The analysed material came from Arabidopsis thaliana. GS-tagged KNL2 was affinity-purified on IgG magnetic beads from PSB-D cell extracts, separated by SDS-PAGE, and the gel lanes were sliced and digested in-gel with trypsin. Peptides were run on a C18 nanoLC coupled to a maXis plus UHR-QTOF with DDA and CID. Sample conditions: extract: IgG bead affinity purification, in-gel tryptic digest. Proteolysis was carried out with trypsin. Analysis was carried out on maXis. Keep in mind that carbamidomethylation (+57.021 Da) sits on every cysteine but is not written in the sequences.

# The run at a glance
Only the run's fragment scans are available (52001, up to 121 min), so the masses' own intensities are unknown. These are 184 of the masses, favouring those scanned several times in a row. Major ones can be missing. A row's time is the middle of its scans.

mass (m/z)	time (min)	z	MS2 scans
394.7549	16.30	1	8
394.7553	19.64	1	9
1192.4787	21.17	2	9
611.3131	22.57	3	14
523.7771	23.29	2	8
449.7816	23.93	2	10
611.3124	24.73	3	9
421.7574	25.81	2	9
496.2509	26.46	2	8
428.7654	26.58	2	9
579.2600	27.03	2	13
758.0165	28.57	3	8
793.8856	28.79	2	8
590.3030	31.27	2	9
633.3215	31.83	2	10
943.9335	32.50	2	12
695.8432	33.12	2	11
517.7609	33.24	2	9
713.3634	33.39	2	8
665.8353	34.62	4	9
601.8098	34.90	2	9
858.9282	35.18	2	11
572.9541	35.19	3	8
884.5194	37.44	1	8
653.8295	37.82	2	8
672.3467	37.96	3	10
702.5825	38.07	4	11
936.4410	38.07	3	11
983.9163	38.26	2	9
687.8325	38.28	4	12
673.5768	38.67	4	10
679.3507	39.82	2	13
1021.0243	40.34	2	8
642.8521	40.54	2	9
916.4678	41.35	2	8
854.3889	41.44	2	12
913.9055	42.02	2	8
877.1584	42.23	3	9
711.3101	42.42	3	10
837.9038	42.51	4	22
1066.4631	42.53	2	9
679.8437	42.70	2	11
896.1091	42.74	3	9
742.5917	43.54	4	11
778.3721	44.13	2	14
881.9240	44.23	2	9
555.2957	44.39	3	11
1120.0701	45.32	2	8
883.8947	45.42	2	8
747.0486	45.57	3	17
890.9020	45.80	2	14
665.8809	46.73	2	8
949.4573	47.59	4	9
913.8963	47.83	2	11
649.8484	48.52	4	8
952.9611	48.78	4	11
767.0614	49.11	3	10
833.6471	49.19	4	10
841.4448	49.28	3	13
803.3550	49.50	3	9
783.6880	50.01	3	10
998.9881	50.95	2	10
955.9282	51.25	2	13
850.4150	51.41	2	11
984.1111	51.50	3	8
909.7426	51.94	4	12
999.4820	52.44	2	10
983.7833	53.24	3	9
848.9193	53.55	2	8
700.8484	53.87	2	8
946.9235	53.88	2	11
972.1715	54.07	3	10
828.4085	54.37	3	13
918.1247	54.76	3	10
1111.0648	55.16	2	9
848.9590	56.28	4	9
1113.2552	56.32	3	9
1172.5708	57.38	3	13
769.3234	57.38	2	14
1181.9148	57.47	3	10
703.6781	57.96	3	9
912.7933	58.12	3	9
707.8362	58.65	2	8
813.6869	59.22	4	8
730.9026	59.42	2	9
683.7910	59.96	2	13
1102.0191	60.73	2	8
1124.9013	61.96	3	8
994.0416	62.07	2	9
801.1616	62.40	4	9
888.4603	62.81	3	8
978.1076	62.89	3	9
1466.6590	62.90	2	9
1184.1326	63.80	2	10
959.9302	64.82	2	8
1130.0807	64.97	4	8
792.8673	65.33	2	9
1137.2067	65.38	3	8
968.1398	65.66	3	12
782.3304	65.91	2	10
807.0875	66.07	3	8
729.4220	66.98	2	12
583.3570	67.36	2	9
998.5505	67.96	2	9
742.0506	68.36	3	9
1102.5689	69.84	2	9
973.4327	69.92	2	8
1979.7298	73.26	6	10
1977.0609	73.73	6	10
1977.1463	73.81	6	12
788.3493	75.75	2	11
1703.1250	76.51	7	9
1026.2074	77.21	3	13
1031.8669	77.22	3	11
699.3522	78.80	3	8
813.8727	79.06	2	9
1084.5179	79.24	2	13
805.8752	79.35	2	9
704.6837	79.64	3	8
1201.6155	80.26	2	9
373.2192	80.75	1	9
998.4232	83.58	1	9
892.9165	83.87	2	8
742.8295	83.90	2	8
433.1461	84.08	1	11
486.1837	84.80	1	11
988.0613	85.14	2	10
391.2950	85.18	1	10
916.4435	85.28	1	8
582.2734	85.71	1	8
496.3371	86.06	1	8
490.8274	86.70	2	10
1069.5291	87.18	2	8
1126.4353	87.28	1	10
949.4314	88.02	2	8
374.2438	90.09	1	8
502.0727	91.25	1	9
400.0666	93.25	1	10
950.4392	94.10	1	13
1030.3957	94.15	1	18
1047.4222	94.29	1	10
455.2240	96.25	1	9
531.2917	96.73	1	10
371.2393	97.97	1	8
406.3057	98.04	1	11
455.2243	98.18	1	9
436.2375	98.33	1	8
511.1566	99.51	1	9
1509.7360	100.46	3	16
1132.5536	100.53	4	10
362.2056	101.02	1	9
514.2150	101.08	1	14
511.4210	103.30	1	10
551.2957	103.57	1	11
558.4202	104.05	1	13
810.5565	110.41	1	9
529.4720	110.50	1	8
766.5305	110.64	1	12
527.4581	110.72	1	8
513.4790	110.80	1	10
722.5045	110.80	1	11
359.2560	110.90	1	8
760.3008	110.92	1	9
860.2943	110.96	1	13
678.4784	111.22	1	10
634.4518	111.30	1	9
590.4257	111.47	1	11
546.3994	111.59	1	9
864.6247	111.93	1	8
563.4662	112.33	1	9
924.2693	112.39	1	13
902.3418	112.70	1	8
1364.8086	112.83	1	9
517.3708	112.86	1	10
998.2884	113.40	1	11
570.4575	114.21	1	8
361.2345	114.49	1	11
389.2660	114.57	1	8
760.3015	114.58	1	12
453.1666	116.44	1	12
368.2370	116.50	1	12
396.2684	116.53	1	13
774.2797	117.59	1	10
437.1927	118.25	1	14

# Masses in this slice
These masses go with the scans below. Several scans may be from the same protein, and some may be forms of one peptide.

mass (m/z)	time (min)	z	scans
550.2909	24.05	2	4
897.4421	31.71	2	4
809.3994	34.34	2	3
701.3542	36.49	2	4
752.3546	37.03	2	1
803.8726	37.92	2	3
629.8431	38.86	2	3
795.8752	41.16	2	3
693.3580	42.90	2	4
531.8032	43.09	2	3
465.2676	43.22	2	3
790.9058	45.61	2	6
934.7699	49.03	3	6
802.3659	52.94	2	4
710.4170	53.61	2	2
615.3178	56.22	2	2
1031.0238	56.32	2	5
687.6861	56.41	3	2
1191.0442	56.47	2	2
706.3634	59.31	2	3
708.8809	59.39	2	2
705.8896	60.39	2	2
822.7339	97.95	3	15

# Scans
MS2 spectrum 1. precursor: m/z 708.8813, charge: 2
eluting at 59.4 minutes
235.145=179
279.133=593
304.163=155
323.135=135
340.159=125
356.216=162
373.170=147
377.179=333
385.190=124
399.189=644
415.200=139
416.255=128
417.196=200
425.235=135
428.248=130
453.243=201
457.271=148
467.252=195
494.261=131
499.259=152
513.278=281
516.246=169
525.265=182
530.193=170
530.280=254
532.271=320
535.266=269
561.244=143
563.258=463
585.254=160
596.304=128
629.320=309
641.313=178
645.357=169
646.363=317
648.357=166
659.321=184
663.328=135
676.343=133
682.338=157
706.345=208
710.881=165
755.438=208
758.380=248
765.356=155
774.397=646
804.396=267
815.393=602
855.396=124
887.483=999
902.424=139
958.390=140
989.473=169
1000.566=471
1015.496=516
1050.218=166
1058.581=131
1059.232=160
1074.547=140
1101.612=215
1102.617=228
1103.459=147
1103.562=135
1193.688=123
Peptide: SDITLIELVEER (0.99)
Source protein: Alpha-taxilin-like protein (At5g50840, F4KAG0)
Ions assigned:
y2: 304.163
LIE internal: 356.216
b4-H2O: 399.189
b4: 417.196
b5: 530.280
y4: 532.271
y5: 645.357
y6: 774.397
y7: 887.483
y8: 1000.566
y9: 1101.612
y9 M+1: 1102.617

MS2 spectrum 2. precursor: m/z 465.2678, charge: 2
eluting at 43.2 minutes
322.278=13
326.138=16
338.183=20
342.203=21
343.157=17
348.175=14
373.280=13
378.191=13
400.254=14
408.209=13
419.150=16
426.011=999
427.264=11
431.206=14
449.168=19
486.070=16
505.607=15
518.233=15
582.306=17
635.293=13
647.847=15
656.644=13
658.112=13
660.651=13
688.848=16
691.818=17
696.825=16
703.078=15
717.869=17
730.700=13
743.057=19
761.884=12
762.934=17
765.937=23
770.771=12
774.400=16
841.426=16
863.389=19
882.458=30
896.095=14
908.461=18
Peptide: not identified

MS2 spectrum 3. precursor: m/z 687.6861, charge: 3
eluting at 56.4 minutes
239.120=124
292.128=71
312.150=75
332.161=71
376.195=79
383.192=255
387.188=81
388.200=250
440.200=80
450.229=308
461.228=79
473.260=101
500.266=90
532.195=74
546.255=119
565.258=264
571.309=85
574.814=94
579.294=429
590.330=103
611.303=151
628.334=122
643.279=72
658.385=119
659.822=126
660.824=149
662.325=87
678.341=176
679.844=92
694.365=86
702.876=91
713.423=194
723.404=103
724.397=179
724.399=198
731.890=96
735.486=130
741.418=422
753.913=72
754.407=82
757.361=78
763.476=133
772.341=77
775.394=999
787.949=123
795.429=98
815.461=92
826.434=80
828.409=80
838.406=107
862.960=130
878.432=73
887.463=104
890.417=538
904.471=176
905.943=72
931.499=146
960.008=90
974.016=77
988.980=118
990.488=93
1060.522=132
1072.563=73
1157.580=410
Peptide: QISELGIYPAVDPLDSTSR (0.99)
Source protein: ATP synthase subunit beta-1, mitochondrial (At5g08670, P83483) (or a close relative)
Ions assigned:
b3-NH3: 312.150
YPA internal: 332.161
PAVD internal: 383.192
SELG internal: 387.188
y7++: 388.200
y4: 450.229
y5: 565.258
b5: 571.309
y11++: 579.294
b6-NH3: 611.303
b6: 628.334
y12++: 660.824
y6: 678.341
a7: 713.423
b7-H2O: 723.404
b7-NH3: 724.397
b7: 741.418
y7: 775.394
b8-NH3: 887.463
y8: 890.417
b8: 904.471
y10: 1060.522
b10: 1072.563
y11: 1157.580

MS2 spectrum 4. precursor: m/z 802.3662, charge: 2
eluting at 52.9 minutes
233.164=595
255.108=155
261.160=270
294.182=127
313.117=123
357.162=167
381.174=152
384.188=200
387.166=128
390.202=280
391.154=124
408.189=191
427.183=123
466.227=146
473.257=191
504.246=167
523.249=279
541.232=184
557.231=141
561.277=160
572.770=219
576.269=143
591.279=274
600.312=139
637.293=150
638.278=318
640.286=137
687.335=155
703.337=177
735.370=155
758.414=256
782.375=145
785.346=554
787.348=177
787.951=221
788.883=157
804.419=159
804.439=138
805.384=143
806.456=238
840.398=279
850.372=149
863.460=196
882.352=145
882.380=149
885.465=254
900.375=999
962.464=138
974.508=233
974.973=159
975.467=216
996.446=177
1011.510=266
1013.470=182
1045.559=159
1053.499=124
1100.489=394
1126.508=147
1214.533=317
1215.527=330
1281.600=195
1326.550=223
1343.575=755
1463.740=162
Peptide: FLENSLDFN[+0.9840]GGDFK (0.95)
Source protein: Cytochrome P450 - like protein (CYP706A2, O49652)
Ions assigned:
a2: 233.164
b2: 261.160
y2: 294.182
b3: 390.202
y4: 466.227
b4: 504.246
y5: 523.249
b5: 591.279
y6: 638.278
b6-NH3: 687.335
y7: 785.346
y8: 900.375
y10: 1100.489
y11: 1214.533
y11 M+1: 1215.527
y12-NH3: 1326.550
y12: 1343.575

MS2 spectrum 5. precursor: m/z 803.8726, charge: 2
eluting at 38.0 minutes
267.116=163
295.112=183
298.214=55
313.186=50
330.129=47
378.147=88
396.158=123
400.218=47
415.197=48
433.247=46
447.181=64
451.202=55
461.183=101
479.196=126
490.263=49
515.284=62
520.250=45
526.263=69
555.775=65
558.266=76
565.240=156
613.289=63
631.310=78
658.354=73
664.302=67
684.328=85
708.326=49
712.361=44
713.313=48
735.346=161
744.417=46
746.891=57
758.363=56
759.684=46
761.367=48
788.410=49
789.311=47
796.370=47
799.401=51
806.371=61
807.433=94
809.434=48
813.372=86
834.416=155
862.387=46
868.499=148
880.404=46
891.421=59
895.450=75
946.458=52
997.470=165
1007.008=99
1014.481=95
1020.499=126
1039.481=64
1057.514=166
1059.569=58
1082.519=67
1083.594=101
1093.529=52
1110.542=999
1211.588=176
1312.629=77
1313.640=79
Peptide: M[+15.9949]FTTPSLEASYSTR (0.99)
Source protein: Cytochrome P450 - like protein (CYP706A2, O49652)
Ions assigned:
a2: 267.116
b2: 295.112
b3-H2O: 378.147
b3: 396.158
b4-H2O: 479.196
y4: 526.263
y10++: 555.775
y5: 613.289
y6: 684.328
y7: 813.372
y10: 1110.542
y11: 1211.588
y12: 1312.629
y12 M+1: 1313.640

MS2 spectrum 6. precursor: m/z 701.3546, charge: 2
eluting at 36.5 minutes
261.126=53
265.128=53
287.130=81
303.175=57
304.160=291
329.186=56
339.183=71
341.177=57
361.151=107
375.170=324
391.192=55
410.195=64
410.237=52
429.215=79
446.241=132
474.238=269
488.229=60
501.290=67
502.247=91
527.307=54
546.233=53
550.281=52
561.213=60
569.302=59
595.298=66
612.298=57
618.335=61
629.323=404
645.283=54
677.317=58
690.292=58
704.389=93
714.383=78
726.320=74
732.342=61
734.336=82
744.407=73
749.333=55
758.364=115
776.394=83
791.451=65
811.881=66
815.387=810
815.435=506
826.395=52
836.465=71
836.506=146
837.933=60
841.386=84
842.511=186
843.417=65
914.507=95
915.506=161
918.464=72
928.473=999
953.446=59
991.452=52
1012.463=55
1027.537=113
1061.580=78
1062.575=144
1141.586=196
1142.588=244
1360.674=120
Peptide: IM[+15.9949]NVLGEPIDER (0.99)
Source protein: ATP synthase subunit beta-1, mitochondrial (At5g08670, P83483) (or a close relative)
Ions assigned:
b2: 261.126
y2-NH3: 287.130
y2: 304.160
M[+15.9949]NV internal: 361.151
b3: 375.170
b4-CH4SO: 410.237
a4: 446.241
b4: 474.238
y5-NH3: 612.298
y5: 629.323
y6: 758.364
y7: 815.387
y8: 928.473
y9: 1027.537
y10: 1141.586
y10 M+1: 1142.588

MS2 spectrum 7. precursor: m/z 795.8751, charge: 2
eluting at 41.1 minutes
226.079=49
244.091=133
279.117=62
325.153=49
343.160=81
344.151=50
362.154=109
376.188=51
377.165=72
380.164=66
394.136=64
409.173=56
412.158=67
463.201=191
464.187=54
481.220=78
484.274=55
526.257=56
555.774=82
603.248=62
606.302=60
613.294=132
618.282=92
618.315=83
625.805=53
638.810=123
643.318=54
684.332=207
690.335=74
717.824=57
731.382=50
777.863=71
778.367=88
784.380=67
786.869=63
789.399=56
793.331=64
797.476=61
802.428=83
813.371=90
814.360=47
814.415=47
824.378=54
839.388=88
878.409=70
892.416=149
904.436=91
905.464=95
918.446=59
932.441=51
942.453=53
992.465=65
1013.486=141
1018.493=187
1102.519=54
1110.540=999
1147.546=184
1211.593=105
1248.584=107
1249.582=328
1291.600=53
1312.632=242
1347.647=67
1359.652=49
Compared with scan 5, the neutral mass is about 16.00 Da lighter. The peaks in common include that scan's y4, y5, y6, y7, y10, y10++, y11 and y12. Moved by the same mass: scan 5's b2 to 279.117, b3 to 380.164.
Peptide: MFTTPSLEASYSTR (0.99)
Source protein: Cytochrome P450 - like protein (CYP706A2, O49652)
Ions assigned:
b2: 279.117
b3-H2O: 362.154
b3: 380.164
ASYS internal: 409.173
b4-H2O: 463.201
b4: 481.220
y4: 526.257
y10++: 555.774
y11++: 606.302
y5: 613.294
y6: 684.332
b7: 778.367
p-H2O++: 786.869
y7: 813.371
y9: 1013.486
y10: 1110.540
y11: 1211.593
y12: 1312.632

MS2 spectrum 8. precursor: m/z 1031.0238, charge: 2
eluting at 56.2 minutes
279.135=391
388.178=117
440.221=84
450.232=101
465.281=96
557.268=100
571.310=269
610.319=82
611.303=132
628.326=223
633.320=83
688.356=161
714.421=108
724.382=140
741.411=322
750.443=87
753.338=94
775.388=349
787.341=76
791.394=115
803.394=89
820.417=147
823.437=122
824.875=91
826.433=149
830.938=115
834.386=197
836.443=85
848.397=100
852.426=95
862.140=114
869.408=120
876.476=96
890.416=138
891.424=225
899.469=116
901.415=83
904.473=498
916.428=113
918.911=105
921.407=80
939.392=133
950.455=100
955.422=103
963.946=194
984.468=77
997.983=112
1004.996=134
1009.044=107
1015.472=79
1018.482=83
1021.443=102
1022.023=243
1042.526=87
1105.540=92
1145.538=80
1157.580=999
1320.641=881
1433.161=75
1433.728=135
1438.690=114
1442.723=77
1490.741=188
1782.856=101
Same neutral mass as scan 3, in a different charge state and at about the same time. The peaks in common include scan 3's b5, b6, b7, b8, y4, y7, y8 and y11.
Peptide: QISELGIYPAVDPLDSTSR (0.90)
Source protein: ATP synthase subunit beta-1, mitochondrial (At5g08670, P83483) (or a close relative)
Ions assigned:
b4-H2O: 440.221
y4: 450.232
b5: 571.310
b6-H2O: 610.319
b6-NH3: 611.303
b6: 628.326
b7-NH3: 724.382
b7: 741.411
y7: 775.388
a8: 876.476
y8: 890.416
b8: 904.473
p-H2O++: 1022.023
y10-H2O: 1042.526
y11: 1157.580
y12: 1320.641
y13: 1433.728
y14: 1490.741
b17-NH3: 1782.856

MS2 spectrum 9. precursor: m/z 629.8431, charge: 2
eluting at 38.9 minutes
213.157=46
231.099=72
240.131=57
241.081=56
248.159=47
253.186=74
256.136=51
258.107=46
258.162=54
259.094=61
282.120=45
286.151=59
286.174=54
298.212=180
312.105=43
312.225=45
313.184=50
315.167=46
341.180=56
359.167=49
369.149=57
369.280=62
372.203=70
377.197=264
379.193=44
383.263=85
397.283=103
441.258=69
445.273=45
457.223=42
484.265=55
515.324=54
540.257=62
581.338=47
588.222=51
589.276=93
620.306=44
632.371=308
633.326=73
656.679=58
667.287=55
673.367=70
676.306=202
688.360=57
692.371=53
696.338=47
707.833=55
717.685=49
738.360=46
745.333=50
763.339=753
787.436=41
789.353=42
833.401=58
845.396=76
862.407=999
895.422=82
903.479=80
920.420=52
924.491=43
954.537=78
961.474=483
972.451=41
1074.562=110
Peptide: LAIVVSSPDMAR (0.99)
Source protein: Cytochrome P450 - like protein (CYP706A2, O49652)
Ions assigned:
VVS internal: 286.174
b3: 298.212
IVV internal: 312.225
y3: 377.197
AIVV internal: 383.263
b4: 397.283
y5: 589.276
y6: 676.306
y7-H2O: 745.333
y7: 763.339
y8: 862.407
y9: 961.474
y10: 1074.562

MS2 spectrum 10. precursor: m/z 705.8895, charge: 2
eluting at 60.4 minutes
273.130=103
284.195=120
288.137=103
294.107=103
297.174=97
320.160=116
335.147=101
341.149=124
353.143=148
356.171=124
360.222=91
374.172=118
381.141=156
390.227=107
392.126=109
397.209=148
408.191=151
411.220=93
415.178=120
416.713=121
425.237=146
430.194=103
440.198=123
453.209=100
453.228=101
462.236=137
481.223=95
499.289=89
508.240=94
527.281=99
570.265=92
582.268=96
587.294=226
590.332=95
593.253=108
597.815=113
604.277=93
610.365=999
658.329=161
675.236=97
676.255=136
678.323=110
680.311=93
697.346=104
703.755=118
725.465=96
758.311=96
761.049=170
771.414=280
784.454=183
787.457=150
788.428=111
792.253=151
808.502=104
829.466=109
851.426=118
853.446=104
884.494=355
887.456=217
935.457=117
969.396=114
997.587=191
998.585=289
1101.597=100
Peptide: GGEGLLLIAPWER (0.90)
Source protein: Probable DEAD-box ATP-dependent RNA helicase 48 (RH48, Q9C8S9)
Ions assigned:
y8++: 499.289
b6: 527.281
y4-NH3: 570.265
y4: 587.294
y5: 658.329
y6: 771.414
y7: 884.494
y8: 997.587

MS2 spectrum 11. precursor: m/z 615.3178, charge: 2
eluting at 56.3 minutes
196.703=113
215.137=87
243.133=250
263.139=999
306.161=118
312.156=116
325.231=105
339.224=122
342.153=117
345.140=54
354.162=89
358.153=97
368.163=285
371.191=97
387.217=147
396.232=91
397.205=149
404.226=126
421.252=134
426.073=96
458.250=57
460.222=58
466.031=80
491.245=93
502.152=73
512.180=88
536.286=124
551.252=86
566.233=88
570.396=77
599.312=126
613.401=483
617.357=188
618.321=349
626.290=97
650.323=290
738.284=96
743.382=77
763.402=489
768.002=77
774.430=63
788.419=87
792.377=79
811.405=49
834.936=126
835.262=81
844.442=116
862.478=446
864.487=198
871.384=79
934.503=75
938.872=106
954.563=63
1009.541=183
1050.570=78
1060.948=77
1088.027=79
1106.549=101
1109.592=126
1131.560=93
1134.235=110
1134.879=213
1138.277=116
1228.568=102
Peptide: GYFVLNDVFR (0.99)
Source protein: Nuclear transport factor 2 (NTF2, Q9FME2)
Ions assigned:
b3: 368.163
y3-NH3: 404.226
y3: 421.252
y4: 536.286
y5: 650.323
y6: 763.402
y7: 862.478
y8: 1009.541

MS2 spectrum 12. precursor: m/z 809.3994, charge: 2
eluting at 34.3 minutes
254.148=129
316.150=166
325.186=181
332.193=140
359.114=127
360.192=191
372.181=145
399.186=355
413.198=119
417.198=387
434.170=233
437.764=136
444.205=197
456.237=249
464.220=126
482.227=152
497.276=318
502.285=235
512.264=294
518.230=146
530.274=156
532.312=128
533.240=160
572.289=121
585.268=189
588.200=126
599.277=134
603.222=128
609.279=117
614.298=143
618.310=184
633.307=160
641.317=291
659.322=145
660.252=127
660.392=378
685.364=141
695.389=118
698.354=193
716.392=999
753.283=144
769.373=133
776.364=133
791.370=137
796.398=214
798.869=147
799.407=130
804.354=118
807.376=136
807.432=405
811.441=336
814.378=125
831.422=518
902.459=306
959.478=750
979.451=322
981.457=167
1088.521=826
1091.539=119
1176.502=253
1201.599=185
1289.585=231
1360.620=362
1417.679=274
Peptide: TVDTLEGADPSSLANK (0.99)
Source protein: Monothiol glutaredoxin-S17 (GRXS17, Q9ZPH2)
Ions assigned:
b3: 316.150
y3: 332.193
b4-H2O: 399.186
b4: 417.198
a5: 502.285
b5-H2O: 512.264
b5: 530.274
y5: 532.312
b6-H2O: 641.317
b6: 659.322
y7: 716.392
b8-H2O: 769.373
y8: 831.422
y9: 902.459
y10: 959.478
b10-H2O: 981.457
y11: 1088.521
y12: 1201.599
y14: 1417.679

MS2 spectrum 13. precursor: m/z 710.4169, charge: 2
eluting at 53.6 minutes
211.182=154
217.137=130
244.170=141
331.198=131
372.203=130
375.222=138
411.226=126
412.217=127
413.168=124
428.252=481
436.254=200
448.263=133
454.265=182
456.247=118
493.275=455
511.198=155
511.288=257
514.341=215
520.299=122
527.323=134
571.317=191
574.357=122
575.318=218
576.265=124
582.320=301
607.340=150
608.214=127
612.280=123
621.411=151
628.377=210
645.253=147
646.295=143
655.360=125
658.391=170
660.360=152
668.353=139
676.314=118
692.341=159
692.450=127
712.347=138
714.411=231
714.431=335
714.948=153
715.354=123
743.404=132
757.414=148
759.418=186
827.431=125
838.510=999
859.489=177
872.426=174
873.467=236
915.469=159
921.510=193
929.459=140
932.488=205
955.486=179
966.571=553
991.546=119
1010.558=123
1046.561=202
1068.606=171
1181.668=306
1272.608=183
Peptide: [+26.0157]-VLNTGAPITVPVGR (0.40)
Source protein: ATP synthase subunit beta-1, mitochondrial (At5g08670, P83483) (or a close relative), if the peptide is right
Ions assigned:
a2: 211.182
b4-H2O: 436.254
b4: 454.265
b5-H2O: 493.275
b5: 511.288
y5: 527.323
b6: 582.320
y6: 628.377
y8: 838.510
y10: 966.571
y12: 1181.668

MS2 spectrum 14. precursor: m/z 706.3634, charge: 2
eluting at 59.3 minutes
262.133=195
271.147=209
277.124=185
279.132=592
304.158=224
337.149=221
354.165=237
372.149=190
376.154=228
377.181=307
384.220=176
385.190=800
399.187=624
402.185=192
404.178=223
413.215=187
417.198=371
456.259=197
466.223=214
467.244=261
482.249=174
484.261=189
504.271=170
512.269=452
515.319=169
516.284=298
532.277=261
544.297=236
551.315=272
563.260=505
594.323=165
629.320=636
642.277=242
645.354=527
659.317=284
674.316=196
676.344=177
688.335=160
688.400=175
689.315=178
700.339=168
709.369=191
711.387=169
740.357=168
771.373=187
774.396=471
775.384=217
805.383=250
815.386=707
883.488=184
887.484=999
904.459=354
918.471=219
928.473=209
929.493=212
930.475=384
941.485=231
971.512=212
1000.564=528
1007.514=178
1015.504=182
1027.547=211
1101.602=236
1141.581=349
Against scan 6, the neutral mass is about 10.02 Da heavier. The peaks in common include that scan's y2, y5, y7, y8, y9 and y10. Shifted by that mass: scan 6's b2 to 271.147, b3 to 385.190, b4 to 484.261.
Peptide: [+26.0157]-IMNVLGEPIDER (0.85)
Source protein: ATP synthase subunit beta-1, mitochondrial (At5g08670, P83483) (or a close relative)
Ions assigned:
b2: 271.147
y2: 304.158
b3: 385.190
y7-H2O++: 399.187
b4: 484.261
y4: 532.277
y5: 629.320
y6-H2O: 740.357
y7: 815.386
y8: 928.473
y9: 1027.547
y10: 1141.581

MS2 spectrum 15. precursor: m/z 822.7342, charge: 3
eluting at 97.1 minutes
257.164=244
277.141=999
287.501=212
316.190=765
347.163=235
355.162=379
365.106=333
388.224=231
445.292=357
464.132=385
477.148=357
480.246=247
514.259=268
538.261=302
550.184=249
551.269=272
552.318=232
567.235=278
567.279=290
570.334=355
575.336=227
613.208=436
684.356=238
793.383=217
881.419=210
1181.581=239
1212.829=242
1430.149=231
Peptide: unknown

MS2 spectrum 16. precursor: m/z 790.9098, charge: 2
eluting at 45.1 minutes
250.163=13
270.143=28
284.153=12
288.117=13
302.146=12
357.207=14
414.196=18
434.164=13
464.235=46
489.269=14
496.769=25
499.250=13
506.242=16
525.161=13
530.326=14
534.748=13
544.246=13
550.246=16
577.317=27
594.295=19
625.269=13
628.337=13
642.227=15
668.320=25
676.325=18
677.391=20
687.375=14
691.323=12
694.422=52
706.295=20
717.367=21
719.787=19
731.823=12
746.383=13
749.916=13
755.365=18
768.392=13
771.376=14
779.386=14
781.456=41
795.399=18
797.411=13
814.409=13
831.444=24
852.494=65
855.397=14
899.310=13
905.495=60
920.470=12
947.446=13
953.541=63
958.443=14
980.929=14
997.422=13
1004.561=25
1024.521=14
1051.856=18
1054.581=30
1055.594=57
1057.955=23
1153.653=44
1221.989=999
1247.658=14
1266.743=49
Peptide: VYADQVSQLLSTEK (0.90)
Source protein: Alpha-taxilin-like protein (At5g50840, F4KAG0)
Ions assigned:
y4: 464.235
y5: 577.317
b6: 676.325
y8: 905.495
y9: 1004.561
y11: 1247.658

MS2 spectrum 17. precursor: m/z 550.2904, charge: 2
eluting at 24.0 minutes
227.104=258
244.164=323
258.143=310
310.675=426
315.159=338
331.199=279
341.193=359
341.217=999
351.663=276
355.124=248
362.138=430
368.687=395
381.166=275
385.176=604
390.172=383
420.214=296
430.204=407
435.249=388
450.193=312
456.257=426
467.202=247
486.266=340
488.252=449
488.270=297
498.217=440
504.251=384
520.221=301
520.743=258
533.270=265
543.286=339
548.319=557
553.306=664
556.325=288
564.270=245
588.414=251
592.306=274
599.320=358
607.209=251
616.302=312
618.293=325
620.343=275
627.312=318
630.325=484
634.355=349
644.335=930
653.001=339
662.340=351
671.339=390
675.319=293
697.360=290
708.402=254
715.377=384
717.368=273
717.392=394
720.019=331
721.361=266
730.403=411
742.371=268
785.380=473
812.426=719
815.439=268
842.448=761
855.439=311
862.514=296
Peptide: ISNELGAGNPK (0.50)
Source protein: Protein DETOXIFICATION 16 (DTX16, Q9FHB6), if the peptide is right
Ions assigned:
y2: 244.164
y5: 486.266
y6: 543.286
b8: 742.371

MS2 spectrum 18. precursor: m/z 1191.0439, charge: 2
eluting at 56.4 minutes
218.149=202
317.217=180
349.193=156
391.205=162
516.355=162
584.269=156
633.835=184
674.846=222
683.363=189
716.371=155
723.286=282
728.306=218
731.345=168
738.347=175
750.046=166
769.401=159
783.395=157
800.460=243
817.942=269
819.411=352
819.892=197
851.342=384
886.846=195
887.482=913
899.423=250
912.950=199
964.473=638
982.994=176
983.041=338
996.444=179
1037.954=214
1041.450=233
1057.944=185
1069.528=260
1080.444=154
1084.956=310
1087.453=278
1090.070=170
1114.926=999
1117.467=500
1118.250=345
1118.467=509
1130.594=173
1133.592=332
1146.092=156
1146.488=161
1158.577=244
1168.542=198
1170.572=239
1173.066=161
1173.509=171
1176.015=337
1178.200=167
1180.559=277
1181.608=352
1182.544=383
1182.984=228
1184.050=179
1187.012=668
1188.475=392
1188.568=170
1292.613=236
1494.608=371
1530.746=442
Peptide: YDDLSEQSFYM[+15.9949]VGGIDEVVAK (0.90)
Source protein: ATP synthase subunit beta-1, mitochondrial (At5g08670, P83483) (or a close relative)
Ions assigned:
y2: 218.149
y3: 317.217
b6: 723.286
b7: 851.342
y9: 887.482
y11: 1133.592
p-NH3++: 1182.544
b12: 1494.608
y14: 1530.746

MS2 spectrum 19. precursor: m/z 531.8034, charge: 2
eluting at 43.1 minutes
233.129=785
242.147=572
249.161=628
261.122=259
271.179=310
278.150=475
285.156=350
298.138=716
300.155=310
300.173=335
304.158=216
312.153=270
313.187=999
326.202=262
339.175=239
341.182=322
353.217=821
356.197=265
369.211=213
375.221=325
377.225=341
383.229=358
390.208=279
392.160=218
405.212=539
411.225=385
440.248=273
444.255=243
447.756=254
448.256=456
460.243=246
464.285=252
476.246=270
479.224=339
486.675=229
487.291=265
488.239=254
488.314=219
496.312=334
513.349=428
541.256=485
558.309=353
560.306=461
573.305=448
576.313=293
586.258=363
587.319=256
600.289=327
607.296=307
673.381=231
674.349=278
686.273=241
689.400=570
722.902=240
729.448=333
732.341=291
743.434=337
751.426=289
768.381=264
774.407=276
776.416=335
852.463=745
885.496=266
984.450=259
Peptide: LPYLQAVMK (0.99)
Source protein: Cytochrome P450 - like protein (CYP706A2, O49652)
Ions assigned:
y2-NH3: 261.122
y2: 278.150
b3-H2O: 356.197
y3: 377.225
y4: 448.256
b4: 487.291
y5: 576.313
y6: 689.400
y7: 852.463

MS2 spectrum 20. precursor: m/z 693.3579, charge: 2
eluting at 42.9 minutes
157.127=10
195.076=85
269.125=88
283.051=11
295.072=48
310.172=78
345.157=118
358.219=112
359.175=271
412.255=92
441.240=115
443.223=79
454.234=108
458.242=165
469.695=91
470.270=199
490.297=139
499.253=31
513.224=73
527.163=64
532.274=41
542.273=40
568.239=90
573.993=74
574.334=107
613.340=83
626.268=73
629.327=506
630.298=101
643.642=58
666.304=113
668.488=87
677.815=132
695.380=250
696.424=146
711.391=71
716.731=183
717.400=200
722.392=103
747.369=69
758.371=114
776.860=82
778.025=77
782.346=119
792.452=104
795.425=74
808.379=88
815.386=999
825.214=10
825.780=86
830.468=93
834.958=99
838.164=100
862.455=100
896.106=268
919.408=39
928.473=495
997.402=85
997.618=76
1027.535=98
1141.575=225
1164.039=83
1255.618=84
Against scan 6, the neutral mass is about 15.99 Da lighter. Recurring here: that scan's y5, y6, y7, y8, y9 and y10. Moved by the same mass: scan 6's b3 to 359.175, b4 to 458.242.
Peptide: IMNVLGEPIDER (0.99)
Source protein: ATP synthase subunit beta-1, mitochondrial (At5g08670, P83483) (or a close relative)
Ions assigned:
MNV internal: 345.157
b3: 359.175
b4: 458.242
y4: 532.274
y5: 629.327
y6: 758.371
y7: 815.386
y8: 928.473
y9: 1027.535
y10: 1141.575

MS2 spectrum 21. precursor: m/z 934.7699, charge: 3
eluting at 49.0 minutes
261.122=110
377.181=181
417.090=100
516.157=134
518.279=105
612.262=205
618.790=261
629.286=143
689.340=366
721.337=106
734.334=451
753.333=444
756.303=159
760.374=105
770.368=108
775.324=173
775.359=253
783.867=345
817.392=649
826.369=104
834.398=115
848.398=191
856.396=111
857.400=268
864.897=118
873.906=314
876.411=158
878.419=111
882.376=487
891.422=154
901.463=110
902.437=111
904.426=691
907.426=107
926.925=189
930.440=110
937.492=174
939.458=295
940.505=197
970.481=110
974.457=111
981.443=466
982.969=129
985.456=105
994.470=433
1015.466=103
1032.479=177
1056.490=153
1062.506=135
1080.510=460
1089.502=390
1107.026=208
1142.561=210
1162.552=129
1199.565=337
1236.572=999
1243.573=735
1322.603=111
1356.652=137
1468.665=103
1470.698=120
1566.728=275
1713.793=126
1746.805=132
Peptide: SGPYGQTFRPDNFVFGQSGAGNNWAK (0.99)
Source protein: Tubulin beta-3 chain (TUBB3, Q9ASR0)
Ions assigned:
PY internal: 261.122
QTF internal: 377.181
y12++: 618.790
y6: 689.340
b13++: 734.334
y7: 760.374
b14-NH3++: 775.359
b14++: 783.867
y8: 817.392
b15-H2O++: 848.398
y16++: 856.396
b15++: 857.400
y9: 904.426
y18-NH3++: 974.457
y18++: 982.969
b9: 994.470
y10: 1032.479
y11: 1089.502
y20++: 1107.026
y21-NH3++: 1162.552
y22++: 1199.565
y12: 1236.572
b14: 1566.728
b15: 1713.793

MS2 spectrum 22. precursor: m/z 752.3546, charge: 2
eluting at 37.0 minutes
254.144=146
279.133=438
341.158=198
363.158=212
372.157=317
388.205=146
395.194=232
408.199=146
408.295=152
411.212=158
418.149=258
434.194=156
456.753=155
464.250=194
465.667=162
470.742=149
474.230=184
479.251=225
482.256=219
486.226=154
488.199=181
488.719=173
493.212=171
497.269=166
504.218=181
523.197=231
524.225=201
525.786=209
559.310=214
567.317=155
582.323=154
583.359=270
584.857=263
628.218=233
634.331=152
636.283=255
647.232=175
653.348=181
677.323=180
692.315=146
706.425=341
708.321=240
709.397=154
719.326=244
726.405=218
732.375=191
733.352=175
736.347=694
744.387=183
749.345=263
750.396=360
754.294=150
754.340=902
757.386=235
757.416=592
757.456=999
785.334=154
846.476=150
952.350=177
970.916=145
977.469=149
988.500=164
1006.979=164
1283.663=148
Peptide: not identified

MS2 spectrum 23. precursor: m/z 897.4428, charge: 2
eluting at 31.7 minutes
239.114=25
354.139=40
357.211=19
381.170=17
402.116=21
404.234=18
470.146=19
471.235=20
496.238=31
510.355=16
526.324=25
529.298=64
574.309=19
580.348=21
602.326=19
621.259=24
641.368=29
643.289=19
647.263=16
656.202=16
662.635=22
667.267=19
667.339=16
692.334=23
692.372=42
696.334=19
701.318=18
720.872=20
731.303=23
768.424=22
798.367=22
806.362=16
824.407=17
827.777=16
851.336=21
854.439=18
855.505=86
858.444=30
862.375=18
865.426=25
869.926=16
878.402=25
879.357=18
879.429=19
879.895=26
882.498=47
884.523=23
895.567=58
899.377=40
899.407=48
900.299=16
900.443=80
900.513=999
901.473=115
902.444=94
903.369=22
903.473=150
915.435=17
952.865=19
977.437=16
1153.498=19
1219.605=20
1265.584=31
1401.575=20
Peptide: THDITFANHDLPEVGK (0.90)
Source protein: Cytochrome P450 - like protein (CYP706A2, O49652)
Ions assigned:
b2: 239.114
b3: 354.139
y9-NH3++: 496.238
y5: 529.298
y13++: 720.872
b11: 1265.584

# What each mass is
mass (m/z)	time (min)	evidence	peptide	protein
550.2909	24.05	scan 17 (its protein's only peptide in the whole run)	ISNELGAGNPK (uncertain)	DTX16, if the peptide is right (rests on one peptide)
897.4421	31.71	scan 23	THDITFANHDLPEVGK	CYP706A2
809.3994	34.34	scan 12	TVDTLEGADPSSLANK	GRXS17
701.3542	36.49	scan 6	IM[+15.9949]NVLGEPIDER	At5g08670 (or a close relative)
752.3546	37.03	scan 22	unknown	-
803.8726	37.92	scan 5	M[+15.9949]FTTPSLEASYSTR	CYP706A2
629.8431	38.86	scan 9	LAIVVSSPDMAR	CYP706A2
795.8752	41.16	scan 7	MFTTPSLEASYSTR	CYP706A2
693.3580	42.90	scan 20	IMNVLGEPIDER	At5g08670 (or a close relative)
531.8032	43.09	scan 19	LPYLQAVMK	CYP706A2
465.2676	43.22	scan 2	unknown	-
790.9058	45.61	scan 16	VYADQVSQLLSTEK	Alpha-taxilin-like protein (F4KAG0)
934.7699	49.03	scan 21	SGPYGQTFRPDNFVFGQSGAGNNWAK	TUBB3
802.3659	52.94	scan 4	FLENSLDFN[+0.9840]GGDFK	CYP706A2
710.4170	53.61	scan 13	[+26.0157]-VLNTGAPITVPVGR (only a guess)	At5g08670 (or a close relative), if the peptide is right
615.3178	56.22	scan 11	GYFVLNDVFR	NTF2
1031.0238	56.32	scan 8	QISELGIYPAVDPLDSTSR	At5g08670 (or a close relative)
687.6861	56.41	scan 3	QISELGIYPAVDPLDSTSR	At5g08670 (or a close relative)
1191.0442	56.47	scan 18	YDDLSEQSFYM[+15.9949]VGGIDEVVAK	At5g08670 (or a close relative)
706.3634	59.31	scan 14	[+26.0157]-IMNVLGEPIDER	At5g08670 (or a close relative)
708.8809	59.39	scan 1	SDITLIELVEER	Alpha-taxilin-like protein (F4KAG0)
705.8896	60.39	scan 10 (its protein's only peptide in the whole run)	GGEGLLLIAPWER	RH48 (rests on one peptide)
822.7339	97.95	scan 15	unknown	-

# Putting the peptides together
- Scans 1 and 16: 2 peptides of Alpha-taxilin-like protein (At5g50840, F4KAG0). These scans cover residues 281-294 and 352-363 of its 405 residues.
- Scans 3, 6, 8, 14, 18 and 20: 3 peptides of ATP synthase subunit beta-1, mitochondrial (At5g08670, P83483). These scans cover residues 169-180, 415-433 and 526-546 of its 556 residues. Each could also come from a close relative. Scan 13 may belong here too.
- Scans 4, 5, 7, 9, 19 and 23: 5 peptides of Cytochrome P450 - like protein (CYP706A2, O49652). These scans cover residues 97-108, 113-128, 157-170, 372-380 and 439-452 of its 526 residues.